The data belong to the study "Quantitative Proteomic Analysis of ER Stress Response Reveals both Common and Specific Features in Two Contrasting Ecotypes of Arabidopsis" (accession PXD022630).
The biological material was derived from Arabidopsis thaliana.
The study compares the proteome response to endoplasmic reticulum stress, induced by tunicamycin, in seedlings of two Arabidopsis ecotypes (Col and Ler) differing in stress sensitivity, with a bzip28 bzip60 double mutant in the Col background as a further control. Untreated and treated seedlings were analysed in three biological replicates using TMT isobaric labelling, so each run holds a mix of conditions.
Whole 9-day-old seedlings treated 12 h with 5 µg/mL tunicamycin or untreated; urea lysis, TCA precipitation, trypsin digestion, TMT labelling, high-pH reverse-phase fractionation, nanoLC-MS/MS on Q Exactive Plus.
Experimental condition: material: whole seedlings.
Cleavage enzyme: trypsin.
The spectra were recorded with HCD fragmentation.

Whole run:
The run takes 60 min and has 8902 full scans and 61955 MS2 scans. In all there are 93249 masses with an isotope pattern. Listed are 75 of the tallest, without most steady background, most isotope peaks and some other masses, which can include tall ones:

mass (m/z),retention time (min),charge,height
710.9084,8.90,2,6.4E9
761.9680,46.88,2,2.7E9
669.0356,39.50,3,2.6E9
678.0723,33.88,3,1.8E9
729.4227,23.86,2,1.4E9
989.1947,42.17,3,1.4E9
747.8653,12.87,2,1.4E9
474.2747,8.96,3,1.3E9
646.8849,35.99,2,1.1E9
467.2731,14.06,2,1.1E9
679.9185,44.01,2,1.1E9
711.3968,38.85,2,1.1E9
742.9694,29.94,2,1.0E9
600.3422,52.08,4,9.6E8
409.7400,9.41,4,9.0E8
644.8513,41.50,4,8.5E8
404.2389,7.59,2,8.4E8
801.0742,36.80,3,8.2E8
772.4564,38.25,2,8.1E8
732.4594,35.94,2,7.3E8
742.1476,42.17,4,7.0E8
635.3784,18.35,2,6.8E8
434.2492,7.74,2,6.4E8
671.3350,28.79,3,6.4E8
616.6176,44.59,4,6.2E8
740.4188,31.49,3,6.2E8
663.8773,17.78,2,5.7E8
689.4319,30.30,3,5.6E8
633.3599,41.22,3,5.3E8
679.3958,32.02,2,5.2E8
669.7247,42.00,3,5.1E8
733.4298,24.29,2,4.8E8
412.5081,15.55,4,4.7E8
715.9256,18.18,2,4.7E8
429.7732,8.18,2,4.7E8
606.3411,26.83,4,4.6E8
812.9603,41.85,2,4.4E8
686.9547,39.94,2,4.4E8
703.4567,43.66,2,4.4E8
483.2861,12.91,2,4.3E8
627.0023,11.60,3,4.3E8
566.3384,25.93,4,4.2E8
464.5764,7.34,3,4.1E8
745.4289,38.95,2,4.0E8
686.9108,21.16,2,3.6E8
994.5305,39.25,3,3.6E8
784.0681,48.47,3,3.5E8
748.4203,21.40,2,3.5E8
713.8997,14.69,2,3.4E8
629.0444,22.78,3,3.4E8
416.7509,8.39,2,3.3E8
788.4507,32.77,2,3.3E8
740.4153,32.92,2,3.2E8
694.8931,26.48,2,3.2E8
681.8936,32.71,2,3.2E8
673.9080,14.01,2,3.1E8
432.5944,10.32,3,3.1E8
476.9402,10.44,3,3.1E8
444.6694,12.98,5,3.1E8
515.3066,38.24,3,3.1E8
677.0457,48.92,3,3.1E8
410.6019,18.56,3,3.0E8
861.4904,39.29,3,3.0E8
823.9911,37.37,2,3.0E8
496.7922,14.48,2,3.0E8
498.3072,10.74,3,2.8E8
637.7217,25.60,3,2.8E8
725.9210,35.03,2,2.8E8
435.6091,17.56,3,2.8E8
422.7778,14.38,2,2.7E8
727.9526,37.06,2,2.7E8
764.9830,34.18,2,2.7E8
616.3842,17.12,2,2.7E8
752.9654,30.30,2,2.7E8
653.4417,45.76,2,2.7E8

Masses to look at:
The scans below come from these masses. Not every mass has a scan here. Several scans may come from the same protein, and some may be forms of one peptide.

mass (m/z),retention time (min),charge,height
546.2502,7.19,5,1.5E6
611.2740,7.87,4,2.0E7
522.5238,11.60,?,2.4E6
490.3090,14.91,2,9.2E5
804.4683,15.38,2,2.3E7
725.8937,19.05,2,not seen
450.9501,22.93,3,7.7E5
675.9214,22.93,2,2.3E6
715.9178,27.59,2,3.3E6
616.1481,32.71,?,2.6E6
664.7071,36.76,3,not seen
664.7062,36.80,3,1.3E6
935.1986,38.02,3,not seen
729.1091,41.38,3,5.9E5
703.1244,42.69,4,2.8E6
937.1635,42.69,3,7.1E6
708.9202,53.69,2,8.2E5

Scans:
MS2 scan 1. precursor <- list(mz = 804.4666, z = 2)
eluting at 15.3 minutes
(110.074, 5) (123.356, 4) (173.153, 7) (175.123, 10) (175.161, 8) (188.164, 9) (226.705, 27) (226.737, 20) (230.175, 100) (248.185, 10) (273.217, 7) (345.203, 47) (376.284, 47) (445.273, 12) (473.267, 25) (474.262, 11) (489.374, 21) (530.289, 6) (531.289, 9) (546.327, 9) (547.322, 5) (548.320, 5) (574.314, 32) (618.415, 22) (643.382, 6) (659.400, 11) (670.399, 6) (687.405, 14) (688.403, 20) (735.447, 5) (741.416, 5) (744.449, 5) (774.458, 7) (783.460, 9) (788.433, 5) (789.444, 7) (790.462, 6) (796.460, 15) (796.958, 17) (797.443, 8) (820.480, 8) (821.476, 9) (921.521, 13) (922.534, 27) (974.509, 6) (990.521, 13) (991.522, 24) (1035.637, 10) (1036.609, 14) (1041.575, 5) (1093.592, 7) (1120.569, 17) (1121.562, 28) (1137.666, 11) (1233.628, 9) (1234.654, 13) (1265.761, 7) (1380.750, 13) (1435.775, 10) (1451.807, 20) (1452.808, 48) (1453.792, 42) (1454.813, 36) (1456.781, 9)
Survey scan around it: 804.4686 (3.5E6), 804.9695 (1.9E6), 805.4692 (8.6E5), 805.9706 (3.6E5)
Possible peptides: {"[TMT6plex]-DQTITSDEIK[TMT6plex]": 0.99}
Source protein: Ferredoxin-thioredoxin reductase catalytic chain, chloroplastic (FTRC, Q9SJ89)
Peak annotations:
230.175,cleaved tag
345.203,b1
376.284,y1
574.314,b3
473.267,b2
618.415,y3
489.374,y2
687.405,b4
921.521,y6
990.521,b7
445.273,a2
474.262,b2 iso1
659.400,a4
546.327,a3
820.480,y5
547.322,a3 iso1

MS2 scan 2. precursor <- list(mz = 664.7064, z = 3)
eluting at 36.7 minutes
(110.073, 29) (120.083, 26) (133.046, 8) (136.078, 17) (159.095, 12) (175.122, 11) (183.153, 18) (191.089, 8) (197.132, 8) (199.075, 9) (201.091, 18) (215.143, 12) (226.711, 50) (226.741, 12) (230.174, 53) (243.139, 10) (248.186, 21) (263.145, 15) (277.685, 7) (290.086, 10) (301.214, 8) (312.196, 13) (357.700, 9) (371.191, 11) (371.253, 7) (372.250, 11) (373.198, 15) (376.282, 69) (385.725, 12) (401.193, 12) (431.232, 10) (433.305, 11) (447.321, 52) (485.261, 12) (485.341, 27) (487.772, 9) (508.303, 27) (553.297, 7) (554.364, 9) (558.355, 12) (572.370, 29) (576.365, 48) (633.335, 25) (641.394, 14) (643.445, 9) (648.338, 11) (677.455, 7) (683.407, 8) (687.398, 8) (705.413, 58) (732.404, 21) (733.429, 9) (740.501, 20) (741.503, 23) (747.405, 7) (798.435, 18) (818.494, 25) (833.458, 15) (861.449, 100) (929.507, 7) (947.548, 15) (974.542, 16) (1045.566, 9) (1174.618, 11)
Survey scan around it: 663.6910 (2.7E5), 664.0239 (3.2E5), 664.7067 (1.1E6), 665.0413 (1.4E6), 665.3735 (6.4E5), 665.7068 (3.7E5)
Possible peptides: {"[TMT6plex]-AAISC[Carbamidomethyl]ELAEIEEAK[TMT6plex]": 0.99}
Source protein: Protein NRT1/ PTR FAMILY 5.11 (NPF5.11, Q8RX67)
Peak annotations:
861.449,b6
376.282,y1
705.413,y4
230.174,cleaved tag
447.321,y2
576.365,y3
572.370,b4
485.341,b3
818.494,y5
732.404,b5
201.091,int(AE)
974.542,b7
947.548,y6
833.458,a6
558.355,y3-H2O
215.143,int(EL-CO)
1174.618,b9
372.250,b2
243.139,int(EL)
290.086,int(C[Carbamidomethyl]E)
554.364,b4-H2O
1045.566,b8
133.046,imm C(cam)
301.214,b1
687.398,y4-H2O

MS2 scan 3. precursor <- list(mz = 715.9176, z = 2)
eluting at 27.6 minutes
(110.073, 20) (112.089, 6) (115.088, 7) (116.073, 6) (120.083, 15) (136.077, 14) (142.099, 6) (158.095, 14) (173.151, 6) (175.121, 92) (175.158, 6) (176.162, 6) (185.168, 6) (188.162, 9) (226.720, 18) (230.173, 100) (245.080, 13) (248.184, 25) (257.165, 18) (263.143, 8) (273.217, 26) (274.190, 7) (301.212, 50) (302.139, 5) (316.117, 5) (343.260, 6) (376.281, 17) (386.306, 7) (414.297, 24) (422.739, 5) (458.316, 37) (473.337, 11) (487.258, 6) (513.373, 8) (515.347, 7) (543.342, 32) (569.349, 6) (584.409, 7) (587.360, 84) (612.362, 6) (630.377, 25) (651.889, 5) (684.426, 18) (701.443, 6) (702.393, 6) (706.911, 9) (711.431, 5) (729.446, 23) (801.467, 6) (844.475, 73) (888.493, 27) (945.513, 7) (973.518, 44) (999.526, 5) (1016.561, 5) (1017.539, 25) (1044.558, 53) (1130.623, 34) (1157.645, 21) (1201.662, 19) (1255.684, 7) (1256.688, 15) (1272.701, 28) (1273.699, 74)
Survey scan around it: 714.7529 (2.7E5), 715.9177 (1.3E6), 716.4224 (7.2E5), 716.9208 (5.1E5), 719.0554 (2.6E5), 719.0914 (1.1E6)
Possible peptides: {"[TMT6plex]-ALESVDEALVR": 0.99}
Source protein: AT3G11560 protein (At3g11560, Q8H0W4)
Peak annotations:
230.173,cleaved tag
175.121,y1
587.360,y5
844.475,b6
1044.558,b8
301.212,b1
973.518,b7
458.316,y4
1130.623,y10
543.342,b3
888.493,y8
273.217,a1
1017.539,y9
630.377,b4
414.297,b2
729.446,b5
1157.645,b9
257.165,y2-NH3
158.095,y1-NH3
245.080,int(DE)
706.911,parent-H2O++
386.306,a2
274.190,y2
515.347,a3
945.513,a7
112.089,imm R-NH3
702.393,y6
701.443,a5
612.362,b4-H2O
569.349,y5-H2O
801.467,y7
999.526,y9-H2O
316.117,int(DEA)
711.431,b5-H2O
302.139,int(SVD)
1016.561,a8

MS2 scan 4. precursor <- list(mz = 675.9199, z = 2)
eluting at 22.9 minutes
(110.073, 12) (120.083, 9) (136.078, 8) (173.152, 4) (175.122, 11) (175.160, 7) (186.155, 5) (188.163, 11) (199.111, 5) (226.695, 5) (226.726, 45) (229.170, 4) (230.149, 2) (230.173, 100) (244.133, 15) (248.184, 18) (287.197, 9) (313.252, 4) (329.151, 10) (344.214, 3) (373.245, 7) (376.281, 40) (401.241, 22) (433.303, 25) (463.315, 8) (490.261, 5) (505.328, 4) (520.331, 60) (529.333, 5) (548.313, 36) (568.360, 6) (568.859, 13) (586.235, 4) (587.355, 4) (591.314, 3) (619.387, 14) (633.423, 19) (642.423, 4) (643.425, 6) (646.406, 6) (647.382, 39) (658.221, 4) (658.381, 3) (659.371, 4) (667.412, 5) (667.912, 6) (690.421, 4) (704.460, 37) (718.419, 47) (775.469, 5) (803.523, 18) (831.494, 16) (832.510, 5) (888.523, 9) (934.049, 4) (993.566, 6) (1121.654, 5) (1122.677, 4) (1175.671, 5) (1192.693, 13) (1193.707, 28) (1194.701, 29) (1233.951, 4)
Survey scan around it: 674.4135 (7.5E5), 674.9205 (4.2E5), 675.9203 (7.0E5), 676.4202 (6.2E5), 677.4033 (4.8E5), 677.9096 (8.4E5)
Possible peptides: {"[TMT6plex]-GNFVAIGSK[TMT6plex]": 0.99}
Source protein: Uncharacterized protein AT4g18900 (At4g18900, O49405)
Peak annotations:
230.173,cleaved tag
520.331,y3
718.419,b5
376.281,y1
647.382,b4
704.460,y5
548.313,b3
401.241,b2
633.423,y4
803.523,y6
831.494,b6
619.387,a4
888.523,b7
120.083,imm F
287.197,b1
463.315,y2
373.245,a2
667.912,parent-NH3++ iso1
832.510,b6 iso1
667.412,parent-NH3++
690.421,a5

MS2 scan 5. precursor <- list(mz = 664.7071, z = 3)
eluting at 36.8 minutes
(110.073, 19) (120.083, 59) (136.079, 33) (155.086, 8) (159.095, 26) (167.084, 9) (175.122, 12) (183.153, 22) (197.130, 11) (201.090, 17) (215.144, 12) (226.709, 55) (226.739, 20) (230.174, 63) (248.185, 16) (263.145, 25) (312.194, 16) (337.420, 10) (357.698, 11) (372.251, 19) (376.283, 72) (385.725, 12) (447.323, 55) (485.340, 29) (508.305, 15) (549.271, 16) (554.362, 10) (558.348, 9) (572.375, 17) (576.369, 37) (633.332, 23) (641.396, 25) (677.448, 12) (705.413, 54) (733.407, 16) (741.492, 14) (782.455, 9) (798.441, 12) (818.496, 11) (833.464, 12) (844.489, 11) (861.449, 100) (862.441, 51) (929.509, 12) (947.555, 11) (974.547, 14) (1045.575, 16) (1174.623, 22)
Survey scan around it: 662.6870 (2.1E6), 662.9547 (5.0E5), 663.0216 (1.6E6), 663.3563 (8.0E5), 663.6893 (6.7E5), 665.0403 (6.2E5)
Same precursor as scan 2 and at about the same time. Shared peaks include scan 2's b8, b9, y1, y2, y3, y4, y5 and y6.
Possible peptides: {"[TMT6plex]-AAISC[Carbamidomethyl]ELAEIEEAK[TMT6plex]": 0.99}
Source protein: Protein NRT1/ PTR FAMILY 5.11 (NPF5.11, Q8RX67)
Peak annotations:
861.449,b6
376.283,y1
230.174,cleaved tag
447.323,y2
705.413,y4
862.441,b6 iso1
576.369,y3
485.340,b3
1174.623,b9
372.251,b2
572.375,b4
201.090,int(AE)
1045.575,b8
974.547,b7
833.464,a6
818.496,y5
947.555,y6
554.362,b4-H2O
558.348,y3-H2O

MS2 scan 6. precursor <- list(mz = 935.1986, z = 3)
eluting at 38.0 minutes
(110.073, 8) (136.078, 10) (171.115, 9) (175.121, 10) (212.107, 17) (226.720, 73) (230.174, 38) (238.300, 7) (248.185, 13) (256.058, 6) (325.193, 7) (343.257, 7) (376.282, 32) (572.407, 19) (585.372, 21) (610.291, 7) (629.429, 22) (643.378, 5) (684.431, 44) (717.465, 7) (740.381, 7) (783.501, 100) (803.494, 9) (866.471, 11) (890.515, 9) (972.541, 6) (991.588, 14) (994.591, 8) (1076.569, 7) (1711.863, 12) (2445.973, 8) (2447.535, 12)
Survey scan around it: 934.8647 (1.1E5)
Possible peptides: {"[TMT6plex]-AGNLVVPNLSSEVSDVTSSSGPVK[TMT6plex] at M+2": 0.90}
Source protein: 26S proteasome regulatory subunit RPN13 (RPN13, O48726)
Peak annotations:
783.501,b6
684.431,b5
230.174,cleaved tag
376.282,y1
629.429,y4
585.372,b4
572.407,y3
212.107,int(PN)
991.588,y8
803.494,y6
890.515,y7
994.591,b8
325.193,int(PNL)

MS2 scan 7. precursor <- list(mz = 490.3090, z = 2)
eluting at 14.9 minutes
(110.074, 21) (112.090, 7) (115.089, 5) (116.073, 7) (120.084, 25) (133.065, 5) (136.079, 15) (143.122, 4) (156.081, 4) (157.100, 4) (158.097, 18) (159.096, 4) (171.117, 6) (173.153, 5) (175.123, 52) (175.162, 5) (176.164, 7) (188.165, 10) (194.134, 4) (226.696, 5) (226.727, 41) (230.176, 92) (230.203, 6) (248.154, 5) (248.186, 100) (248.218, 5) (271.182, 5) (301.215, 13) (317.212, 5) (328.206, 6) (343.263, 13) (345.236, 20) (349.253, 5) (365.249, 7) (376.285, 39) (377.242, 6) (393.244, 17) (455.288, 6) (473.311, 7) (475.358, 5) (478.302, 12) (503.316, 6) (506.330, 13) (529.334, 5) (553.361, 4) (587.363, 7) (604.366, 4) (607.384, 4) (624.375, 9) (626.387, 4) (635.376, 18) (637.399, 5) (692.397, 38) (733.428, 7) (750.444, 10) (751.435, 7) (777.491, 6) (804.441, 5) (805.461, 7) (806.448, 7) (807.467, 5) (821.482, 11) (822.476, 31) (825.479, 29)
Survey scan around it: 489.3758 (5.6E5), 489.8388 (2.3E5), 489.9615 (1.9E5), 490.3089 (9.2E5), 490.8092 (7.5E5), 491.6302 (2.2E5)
Possible peptides: no confident match

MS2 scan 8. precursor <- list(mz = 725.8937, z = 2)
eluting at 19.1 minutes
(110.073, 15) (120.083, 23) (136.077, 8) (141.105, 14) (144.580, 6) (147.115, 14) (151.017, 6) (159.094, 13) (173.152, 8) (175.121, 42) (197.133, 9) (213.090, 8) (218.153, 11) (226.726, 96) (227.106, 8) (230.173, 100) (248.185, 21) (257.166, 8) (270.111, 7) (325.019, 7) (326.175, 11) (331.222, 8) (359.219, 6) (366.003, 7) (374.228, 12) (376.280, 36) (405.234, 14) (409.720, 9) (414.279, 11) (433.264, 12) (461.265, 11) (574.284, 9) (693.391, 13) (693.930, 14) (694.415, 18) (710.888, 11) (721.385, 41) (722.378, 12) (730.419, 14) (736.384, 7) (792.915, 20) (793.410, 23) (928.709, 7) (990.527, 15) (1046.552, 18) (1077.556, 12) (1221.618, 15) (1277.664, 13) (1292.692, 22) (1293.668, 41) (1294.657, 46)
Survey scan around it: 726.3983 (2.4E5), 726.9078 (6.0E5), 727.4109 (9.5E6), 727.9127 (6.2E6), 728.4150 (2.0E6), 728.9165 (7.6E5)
Possible peptides: {"[TMT6plex]-GSSPYPVEMVR": 0.99}
Source protein: tRNA (adenine(58)-N(1))-methyltransferase non-catalytic subunit TRM6 (AXX17_At2g43340, A0A178VXI6)
Peak annotations:
230.173,cleaved tag
175.121,y1
721.385,b5
1046.552,b8
990.527,y8
405.234,y3
693.391,a5
722.378,b5 iso1
374.228,b2
1077.556,y9
433.264,a3
326.175,int(PVE)
461.265,b3
574.284,y10-NH3++
136.077,imm Y
257.166,y2-NH3

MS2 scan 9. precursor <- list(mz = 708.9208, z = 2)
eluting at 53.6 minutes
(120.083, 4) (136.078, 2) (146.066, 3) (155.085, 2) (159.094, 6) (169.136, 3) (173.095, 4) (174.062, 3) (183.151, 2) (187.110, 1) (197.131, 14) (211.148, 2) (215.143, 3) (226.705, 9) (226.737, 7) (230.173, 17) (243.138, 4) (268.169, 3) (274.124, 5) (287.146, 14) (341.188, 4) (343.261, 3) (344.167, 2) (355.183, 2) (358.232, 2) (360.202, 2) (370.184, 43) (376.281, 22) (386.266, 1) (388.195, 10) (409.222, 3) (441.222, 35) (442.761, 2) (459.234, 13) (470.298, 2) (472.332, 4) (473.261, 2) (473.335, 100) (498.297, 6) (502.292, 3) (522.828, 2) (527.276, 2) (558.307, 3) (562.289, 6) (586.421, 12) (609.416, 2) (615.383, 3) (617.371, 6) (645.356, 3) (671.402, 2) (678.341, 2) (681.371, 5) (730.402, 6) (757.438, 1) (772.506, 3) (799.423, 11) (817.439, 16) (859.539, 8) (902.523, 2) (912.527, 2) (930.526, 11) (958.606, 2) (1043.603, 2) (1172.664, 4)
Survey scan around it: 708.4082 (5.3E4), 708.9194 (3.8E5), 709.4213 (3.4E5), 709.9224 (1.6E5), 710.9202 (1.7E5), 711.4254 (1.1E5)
Possible peptides: {"[Acetyl]-MITAVSWIPK[TMT6plex]": 0.99}
Source protein: Uncharacterized protein AT4g18900 (At4g18900, O49405)
Peak annotations:
473.335,y2
370.184,b3-H2O
441.222,b4-H2O
376.281,y1
230.173,cleaved tag
287.146,b2
197.131,int(IT-H2O)
459.234,b4
586.421,y3
388.195,b3
859.539,y5
159.094,imm W
274.124,int(SW)
173.095,int(TA)
174.062,b1
558.307,b5
215.143,int(IT)
772.506,y4
146.066,a1
183.151,int(IP-CO)
958.606,y6
211.148,int(IP)
155.085,int(TA-H2O)
360.202,a3
187.110,int(VS)

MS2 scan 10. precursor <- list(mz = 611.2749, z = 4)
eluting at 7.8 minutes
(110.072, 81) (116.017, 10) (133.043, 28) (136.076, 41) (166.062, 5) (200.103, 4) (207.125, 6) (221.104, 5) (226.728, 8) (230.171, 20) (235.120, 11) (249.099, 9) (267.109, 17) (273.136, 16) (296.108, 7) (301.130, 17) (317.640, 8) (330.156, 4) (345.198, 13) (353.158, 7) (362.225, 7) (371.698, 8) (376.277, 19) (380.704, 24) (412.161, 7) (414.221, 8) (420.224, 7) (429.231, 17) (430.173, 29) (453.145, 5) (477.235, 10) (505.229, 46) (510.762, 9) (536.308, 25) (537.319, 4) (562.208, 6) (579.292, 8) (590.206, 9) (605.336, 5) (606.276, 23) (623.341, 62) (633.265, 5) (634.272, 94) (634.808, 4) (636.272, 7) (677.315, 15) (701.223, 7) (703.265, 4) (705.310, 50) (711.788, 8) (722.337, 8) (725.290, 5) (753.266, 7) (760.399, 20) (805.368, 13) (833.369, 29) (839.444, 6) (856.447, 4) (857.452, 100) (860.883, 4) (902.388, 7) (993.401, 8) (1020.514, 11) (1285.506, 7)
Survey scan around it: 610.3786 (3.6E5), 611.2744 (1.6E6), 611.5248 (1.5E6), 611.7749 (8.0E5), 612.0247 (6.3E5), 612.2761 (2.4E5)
Possible peptides: {"[TMT6plex]-DC[Carbamidomethyl]EAQC[Carbamidomethyl]YEHYPHSC[Carbamidomethyl]K[TMT6plex]": 0.90}
Source protein: Defensin-like protein 205 (At3g05730, Q9M9M3)
Peak annotations:
857.452,y5
634.272,b3
110.072,imm H
623.341,y3
705.310,b4
505.229,b2
136.076,imm Y
833.369,b5
430.173,int(YEH)
133.043,imm C(cam)
536.308,y2
380.704,y4++
606.276,a3
230.171,cleaved tag
760.399,y4
376.277,y1
301.130,int(HY)
267.109,int(EH)
429.231,y5++
273.136,int(HY-CO)
677.315,a4
345.198,b1
805.368,y10++
235.120,int(PH)
1020.514,y6
477.235,a2
510.762,y6++
249.099,int(EH-H2O)
590.206,int(C[Carbamidomethyl]YEH)
993.401,b6
371.698,y4-H2O++
579.292,y7++
711.788,b9++
1285.506,b8
412.161,int(YEH-H2O)
420.224,y5-H2O++
207.125,int(PH-CO)
839.444,y5-H2O
605.336,y3-H2O
453.145,int(C[Carbamidomethyl]YE)
634.808,y8-H2O++
860.883,y11-NH3++
200.103,int(AQ)
537.319,y2 iso1

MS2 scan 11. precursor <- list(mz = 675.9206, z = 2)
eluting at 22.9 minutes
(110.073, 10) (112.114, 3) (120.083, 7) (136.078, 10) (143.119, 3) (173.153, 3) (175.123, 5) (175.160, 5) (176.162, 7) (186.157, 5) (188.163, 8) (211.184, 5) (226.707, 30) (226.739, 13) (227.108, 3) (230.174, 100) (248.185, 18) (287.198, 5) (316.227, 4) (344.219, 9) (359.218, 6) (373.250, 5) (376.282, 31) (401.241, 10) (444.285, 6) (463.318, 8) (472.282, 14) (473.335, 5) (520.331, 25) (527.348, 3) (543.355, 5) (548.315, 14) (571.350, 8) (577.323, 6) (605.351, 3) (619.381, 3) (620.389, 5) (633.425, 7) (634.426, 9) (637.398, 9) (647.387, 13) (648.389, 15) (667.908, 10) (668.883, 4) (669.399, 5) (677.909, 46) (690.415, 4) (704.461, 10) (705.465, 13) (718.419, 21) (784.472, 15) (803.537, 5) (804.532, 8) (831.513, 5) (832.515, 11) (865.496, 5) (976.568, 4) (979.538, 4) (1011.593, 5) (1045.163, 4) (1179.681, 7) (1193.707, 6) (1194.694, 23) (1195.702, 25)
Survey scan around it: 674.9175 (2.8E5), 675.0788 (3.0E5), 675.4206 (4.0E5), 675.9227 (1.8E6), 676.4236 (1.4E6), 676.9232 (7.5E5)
The same precursor as scan 4 and at about the same time. Shared peaks include scan 4's b5, b6, y1, y2, y3, y4, y5 and y6.
Possible peptides: {"[TMT6plex]-GNFVAIGSK[TMT6plex]": 0.99}
Source protein: Uncharacterized protein AT4g18900 (At4g18900, O49405)
Peak annotations:
230.174,cleaved tag
376.282,y1
520.331,y3
718.419,b5
548.315,b3
647.387,b4
704.461,y5
401.241,b2
344.219,y5-NH3++
463.318,y2
120.083,imm F
633.425,y4
803.537,y6
287.198,b1
373.250,a2
831.513,b6
619.381,a4

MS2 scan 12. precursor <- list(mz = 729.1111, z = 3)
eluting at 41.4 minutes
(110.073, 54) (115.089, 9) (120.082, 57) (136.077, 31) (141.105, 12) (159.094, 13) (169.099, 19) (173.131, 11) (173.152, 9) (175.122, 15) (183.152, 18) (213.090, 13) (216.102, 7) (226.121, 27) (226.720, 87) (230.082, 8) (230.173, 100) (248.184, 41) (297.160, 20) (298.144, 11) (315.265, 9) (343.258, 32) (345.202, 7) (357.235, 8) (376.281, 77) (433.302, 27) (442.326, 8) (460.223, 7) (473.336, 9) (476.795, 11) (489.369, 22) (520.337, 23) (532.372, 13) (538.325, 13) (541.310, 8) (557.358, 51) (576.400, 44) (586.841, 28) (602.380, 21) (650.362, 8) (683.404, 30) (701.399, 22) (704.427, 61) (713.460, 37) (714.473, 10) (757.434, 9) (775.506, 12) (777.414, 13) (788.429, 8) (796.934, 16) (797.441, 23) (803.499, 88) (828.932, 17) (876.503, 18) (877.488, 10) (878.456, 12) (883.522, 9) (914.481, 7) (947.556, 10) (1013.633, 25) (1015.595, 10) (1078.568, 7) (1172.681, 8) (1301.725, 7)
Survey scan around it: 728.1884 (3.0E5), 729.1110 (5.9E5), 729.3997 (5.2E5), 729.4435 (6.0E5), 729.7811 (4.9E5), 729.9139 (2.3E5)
Possible peptides: {"[TMT6plex]-LVDFVPLPQAYHSIK[TMT6plex]": 0.99}
Source protein: AT3G11560 protein (At3g11560, Q8H0W4)
Peak annotations:
230.173,cleaved tag
803.499,b5
376.281,y1
704.427,b4
120.082,imm F
110.073,imm H
557.358,b3
576.400,y3
713.460,y4
343.258,b1
136.077,imm Y
683.404,y10-NH3++
586.841,y8++
226.121,int(PQ)
1013.633,b7
797.441,b12-NH3++ iso1
489.369,y2
297.160,int(PQA)
796.934,b12-NH3++
538.325,y7++
775.506,a5
947.556,y6
714.473,y4 iso1
315.265,a1
357.235,y4++
1172.681,y8
442.326,b2
460.223,int(PQAY)

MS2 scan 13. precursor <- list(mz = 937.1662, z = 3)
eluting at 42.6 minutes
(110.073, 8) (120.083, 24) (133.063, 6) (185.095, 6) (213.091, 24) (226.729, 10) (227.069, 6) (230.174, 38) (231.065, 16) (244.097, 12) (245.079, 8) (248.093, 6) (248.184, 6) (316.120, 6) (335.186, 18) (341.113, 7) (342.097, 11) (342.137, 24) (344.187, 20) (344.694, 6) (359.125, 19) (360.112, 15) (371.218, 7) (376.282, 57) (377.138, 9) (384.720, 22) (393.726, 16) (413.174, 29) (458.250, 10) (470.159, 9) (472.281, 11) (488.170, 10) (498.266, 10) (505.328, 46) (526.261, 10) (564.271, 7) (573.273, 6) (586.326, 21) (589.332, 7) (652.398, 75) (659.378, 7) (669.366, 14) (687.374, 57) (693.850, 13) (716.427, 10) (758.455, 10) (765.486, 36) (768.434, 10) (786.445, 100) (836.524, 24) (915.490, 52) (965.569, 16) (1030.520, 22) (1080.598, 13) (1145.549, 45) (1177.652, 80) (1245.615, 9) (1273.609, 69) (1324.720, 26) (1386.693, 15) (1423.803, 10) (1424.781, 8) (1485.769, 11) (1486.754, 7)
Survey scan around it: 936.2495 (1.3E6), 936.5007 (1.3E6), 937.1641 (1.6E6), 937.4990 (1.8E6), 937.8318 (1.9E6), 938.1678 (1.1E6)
Possible peptides: {"[TMT6plex]-NQNTVEDDQIVFPDEALFEK[TMT6plex]": 0.99}
Source protein: 26S proteasome regulatory subunit RPN13 (RPN13, O48726)
Peak annotations:
786.445,b5
1177.652,y8
652.398,y3
1273.609,b9
376.282,y1
687.374,b4
915.490,b6
505.328,y2
1145.549,b8
230.174,cleaved tag
765.486,y4
413.174,int(PDEA)
1324.720,y9
120.083,imm F
342.137,int(PDE)
836.524,y5
213.091,int(PD)
1030.520,b7
586.326,b3
359.125,int(DDQ)
231.065,int(DD)
965.569,y6
360.112,int(EDD)
1386.693,b10
669.366,b4-H2O
1080.598,y7
244.097,int(DQ)
472.281,b2
342.097,int(EDD-H2O)
1485.769,b11
758.455,a5
1423.803,y10
768.434,b5-H2O
488.170,int(EDDQ)
526.261,int(PDEAL)
1245.615,a9
245.079,int(ED)
1486.754,b11 iso1
659.378,a4
589.332,y8++
227.069,int(ED-H2O)
185.095,int(PD-CO)
316.120,int(DEA)

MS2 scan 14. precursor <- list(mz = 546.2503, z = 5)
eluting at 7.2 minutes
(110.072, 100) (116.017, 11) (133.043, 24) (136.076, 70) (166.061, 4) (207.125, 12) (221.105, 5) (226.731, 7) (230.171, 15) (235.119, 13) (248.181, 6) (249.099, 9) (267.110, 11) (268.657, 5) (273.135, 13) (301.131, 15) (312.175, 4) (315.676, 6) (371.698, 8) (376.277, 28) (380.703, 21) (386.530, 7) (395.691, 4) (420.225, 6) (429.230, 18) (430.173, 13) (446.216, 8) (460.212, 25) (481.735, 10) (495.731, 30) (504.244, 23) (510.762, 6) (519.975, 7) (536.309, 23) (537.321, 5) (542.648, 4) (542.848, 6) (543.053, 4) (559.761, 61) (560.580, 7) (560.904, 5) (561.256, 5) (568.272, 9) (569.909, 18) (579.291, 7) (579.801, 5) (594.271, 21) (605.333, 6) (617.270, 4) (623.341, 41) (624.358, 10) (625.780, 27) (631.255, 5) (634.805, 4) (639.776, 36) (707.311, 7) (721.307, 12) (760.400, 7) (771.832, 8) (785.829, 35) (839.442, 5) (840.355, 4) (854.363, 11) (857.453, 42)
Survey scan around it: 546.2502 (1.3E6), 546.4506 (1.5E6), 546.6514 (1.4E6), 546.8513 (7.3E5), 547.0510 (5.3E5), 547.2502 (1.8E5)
Compared with scan 10, this peptide measures about 285.14 Da heavier. The peaks in common include that scan's y2, y3, y4, y4++, y5, y5++, y6++ and y7++. Moved by the same mass, divided by the ion's charge: scan 10's b9++ to 854.363 (b11++ here).
Possible peptides: {"[TMT6plex]-ERDC[Carbamidomethyl]EAQC[Carbamidomethyl]YEHYPHSC[Carbamidomethyl]K[TMT6plex]": 0.90}
Source protein: Defensin-like protein 205 (At3g05730, Q9M9M3)
Peak annotations:
110.072,imm H
136.076,imm Y
559.761,b7++
857.453,y5
623.341,y3
639.776,b8++
785.829,b10++
495.731,b6++
376.277,y1
460.212,b5++
133.043,imm C(cam)
536.309,y2
380.703,y4++
429.230,y5++
569.909,b11+++
301.131,int(HY)
230.171,cleaved tag
273.135,int(HY-CO)
235.119,int(PH)
430.173,int(YEH)
207.125,int(PH-CO)
721.307,b9++
854.363,b11++
267.110,int(EH)
249.099,int(EH-H2O)
371.698,y4-H2O++
760.400,y4
579.291,y7++
386.530,y7+++
420.225,y5-H2O++
315.676,b3++
510.762,y6++
605.333,y3-H2O
542.848,parent-NH3^5
839.442,y5-H2O
537.321,y2 iso1
579.801,y7++ iso1
268.657,y2++
395.691,b4++
312.175,y3++
542.648,parent-H2O^5
634.805,y8-H2O++
543.053,parent-NH3^5 iso1

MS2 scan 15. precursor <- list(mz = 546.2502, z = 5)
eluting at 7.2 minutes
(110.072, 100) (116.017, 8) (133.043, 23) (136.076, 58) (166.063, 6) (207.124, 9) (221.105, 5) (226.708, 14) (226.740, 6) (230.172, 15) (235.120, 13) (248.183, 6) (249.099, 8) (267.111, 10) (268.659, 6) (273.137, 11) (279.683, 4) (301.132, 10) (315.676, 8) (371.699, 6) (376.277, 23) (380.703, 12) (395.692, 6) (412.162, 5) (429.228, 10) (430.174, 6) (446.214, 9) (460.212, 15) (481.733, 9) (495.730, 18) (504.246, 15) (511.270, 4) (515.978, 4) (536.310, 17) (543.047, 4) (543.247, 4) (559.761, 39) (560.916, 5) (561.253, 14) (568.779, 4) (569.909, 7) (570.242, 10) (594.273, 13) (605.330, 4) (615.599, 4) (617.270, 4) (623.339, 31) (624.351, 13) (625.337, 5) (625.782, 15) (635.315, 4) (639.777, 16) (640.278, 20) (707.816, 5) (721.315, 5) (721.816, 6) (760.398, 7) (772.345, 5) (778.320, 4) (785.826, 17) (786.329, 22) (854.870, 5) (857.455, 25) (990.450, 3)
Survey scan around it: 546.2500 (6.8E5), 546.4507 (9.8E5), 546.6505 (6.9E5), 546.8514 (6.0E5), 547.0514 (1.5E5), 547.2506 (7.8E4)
Same precursor as scan 14 and at about the same time. Recurring here: scan 14's y1, y2, y2++, y3, y4, y4++, y5 and y5++.
Possible peptides: {"[TMT6plex]-ERDC[Carbamidomethyl]EAQC[Carbamidomethyl]YEHYPHSC[Carbamidomethyl]K[TMT6plex]": 0.90}
Source protein: Defensin-like protein 205 (At3g05730, Q9M9M3)
Peak annotations:
110.072,imm H
136.076,imm Y
559.761,b7++
623.339,y3
857.455,y5
376.277,y1
133.043,imm C(cam)
786.329,b10++ iso1
640.278,b8++ iso1
495.730,b6++
536.310,y2
785.826,b10++
639.777,b8++
230.172,cleaved tag
460.212,b5++
235.120,int(PH)
624.351,y3 iso1
380.703,y4++
273.137,int(HY-CO)
267.111,int(EH)
429.228,y5++
570.242,b11+++ iso1
301.132,int(HY)
207.124,int(PH-CO)
249.099,int(EH-H2O)
315.676,b3++
760.398,y4
569.909,b11+++
430.174,int(YEH)
371.699,y4-H2O++
721.816,b9++ iso1
395.692,b4++
268.659,y2++
721.315,b9++
412.162,int(YEH-H2O)
605.330,y3-H2O
990.450,b6

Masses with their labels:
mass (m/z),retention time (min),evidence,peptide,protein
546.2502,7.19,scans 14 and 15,[TMT6plex]-ERDC[Carbamidomethyl]EAQC[Carbamidomethyl]YEHYPHSC[Carbamidomethyl]K[TMT6plex],At3g05730
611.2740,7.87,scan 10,[TMT6plex]-DC[Carbamidomethyl]EAQC[Carbamidomethyl]YEHYPHSC[Carbamidomethyl]K[TMT6plex],At3g05730
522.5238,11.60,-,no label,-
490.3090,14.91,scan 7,no label,-
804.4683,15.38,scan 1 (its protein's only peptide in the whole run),[TMT6plex]-DQTITSDEIK[TMT6plex],FTRC (rests on one peptide)
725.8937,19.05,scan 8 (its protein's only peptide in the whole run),[TMT6plex]-GSSPYPVEMVR,tRNA (adenine(58)-N(1))-methyltransferase non-catalytic subunit TRM6 (A0A178VXI6) (rests on one peptide)
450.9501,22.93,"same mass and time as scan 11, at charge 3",[TMT6plex]-GNFVAIGSK[TMT6plex],Uncharacterized protein AT4g18900 (O49405)
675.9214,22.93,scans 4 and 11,[TMT6plex]-GNFVAIGSK[TMT6plex],Uncharacterized protein AT4g18900 (O49405)
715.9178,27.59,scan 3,[TMT6plex]-ALESVDEALVR,AT3G11560 protein (Q8H0W4)
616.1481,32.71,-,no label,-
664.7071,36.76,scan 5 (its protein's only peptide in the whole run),[TMT6plex]-AAISC[Carbamidomethyl]ELAEIEEAK[TMT6plex],NPF5.11 (rests on one peptide)
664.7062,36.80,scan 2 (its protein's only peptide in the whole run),[TMT6plex]-AAISC[Carbamidomethyl]ELAEIEEAK[TMT6plex],NPF5.11 (rests on one peptide)
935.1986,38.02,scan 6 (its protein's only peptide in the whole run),[TMT6plex]-AGNLVVPNLSSEVSDVTSSSGPVK[TMT6plex] at M+2,RPN13 (rests on one peptide)
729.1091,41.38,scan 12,[TMT6plex]-LVDFVPLPQAYHSIK[TMT6plex],AT3G11560 protein (Q8H0W4)
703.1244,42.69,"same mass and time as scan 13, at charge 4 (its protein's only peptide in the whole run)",[TMT6plex]-NQNTVEDDQIVFPDEALFEK[TMT6plex],RPN13 (rests on one peptide)
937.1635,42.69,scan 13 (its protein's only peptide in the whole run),[TMT6plex]-NQNTVEDDQIVFPDEALFEK[TMT6plex],RPN13 (rests on one peptide)
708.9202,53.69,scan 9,[Acetyl]-MITAVSWIPK[TMT6plex],Uncharacterized protein AT4g18900 (O49405)

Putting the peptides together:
- Scans 3 and 12: 2 peptides of AT3G11560 protein (At3g11560, Q8H0W4). These scans cover residues 301-315 and 546-556 of its 872 residues.
- Scans 4, 9 and 11: 2 peptides of Uncharacterized protein AT4g18900 (At4g18900, O49405). These scans cover residues 431-440 and 661-669 of its 964 residues.
- Scans 6 and 13: 2 peptides of 26S proteasome regulatory subunit RPN13 (RPN13, O48726). These scans cover residues 56-75 and 150-173 of its 300 residues.
- Scans 10, 14 and 15: 2 peptides of Defensin-like protein 205 (At3g05730, Q9M9M3). These scans cover residues 46-62 of its 86 residues.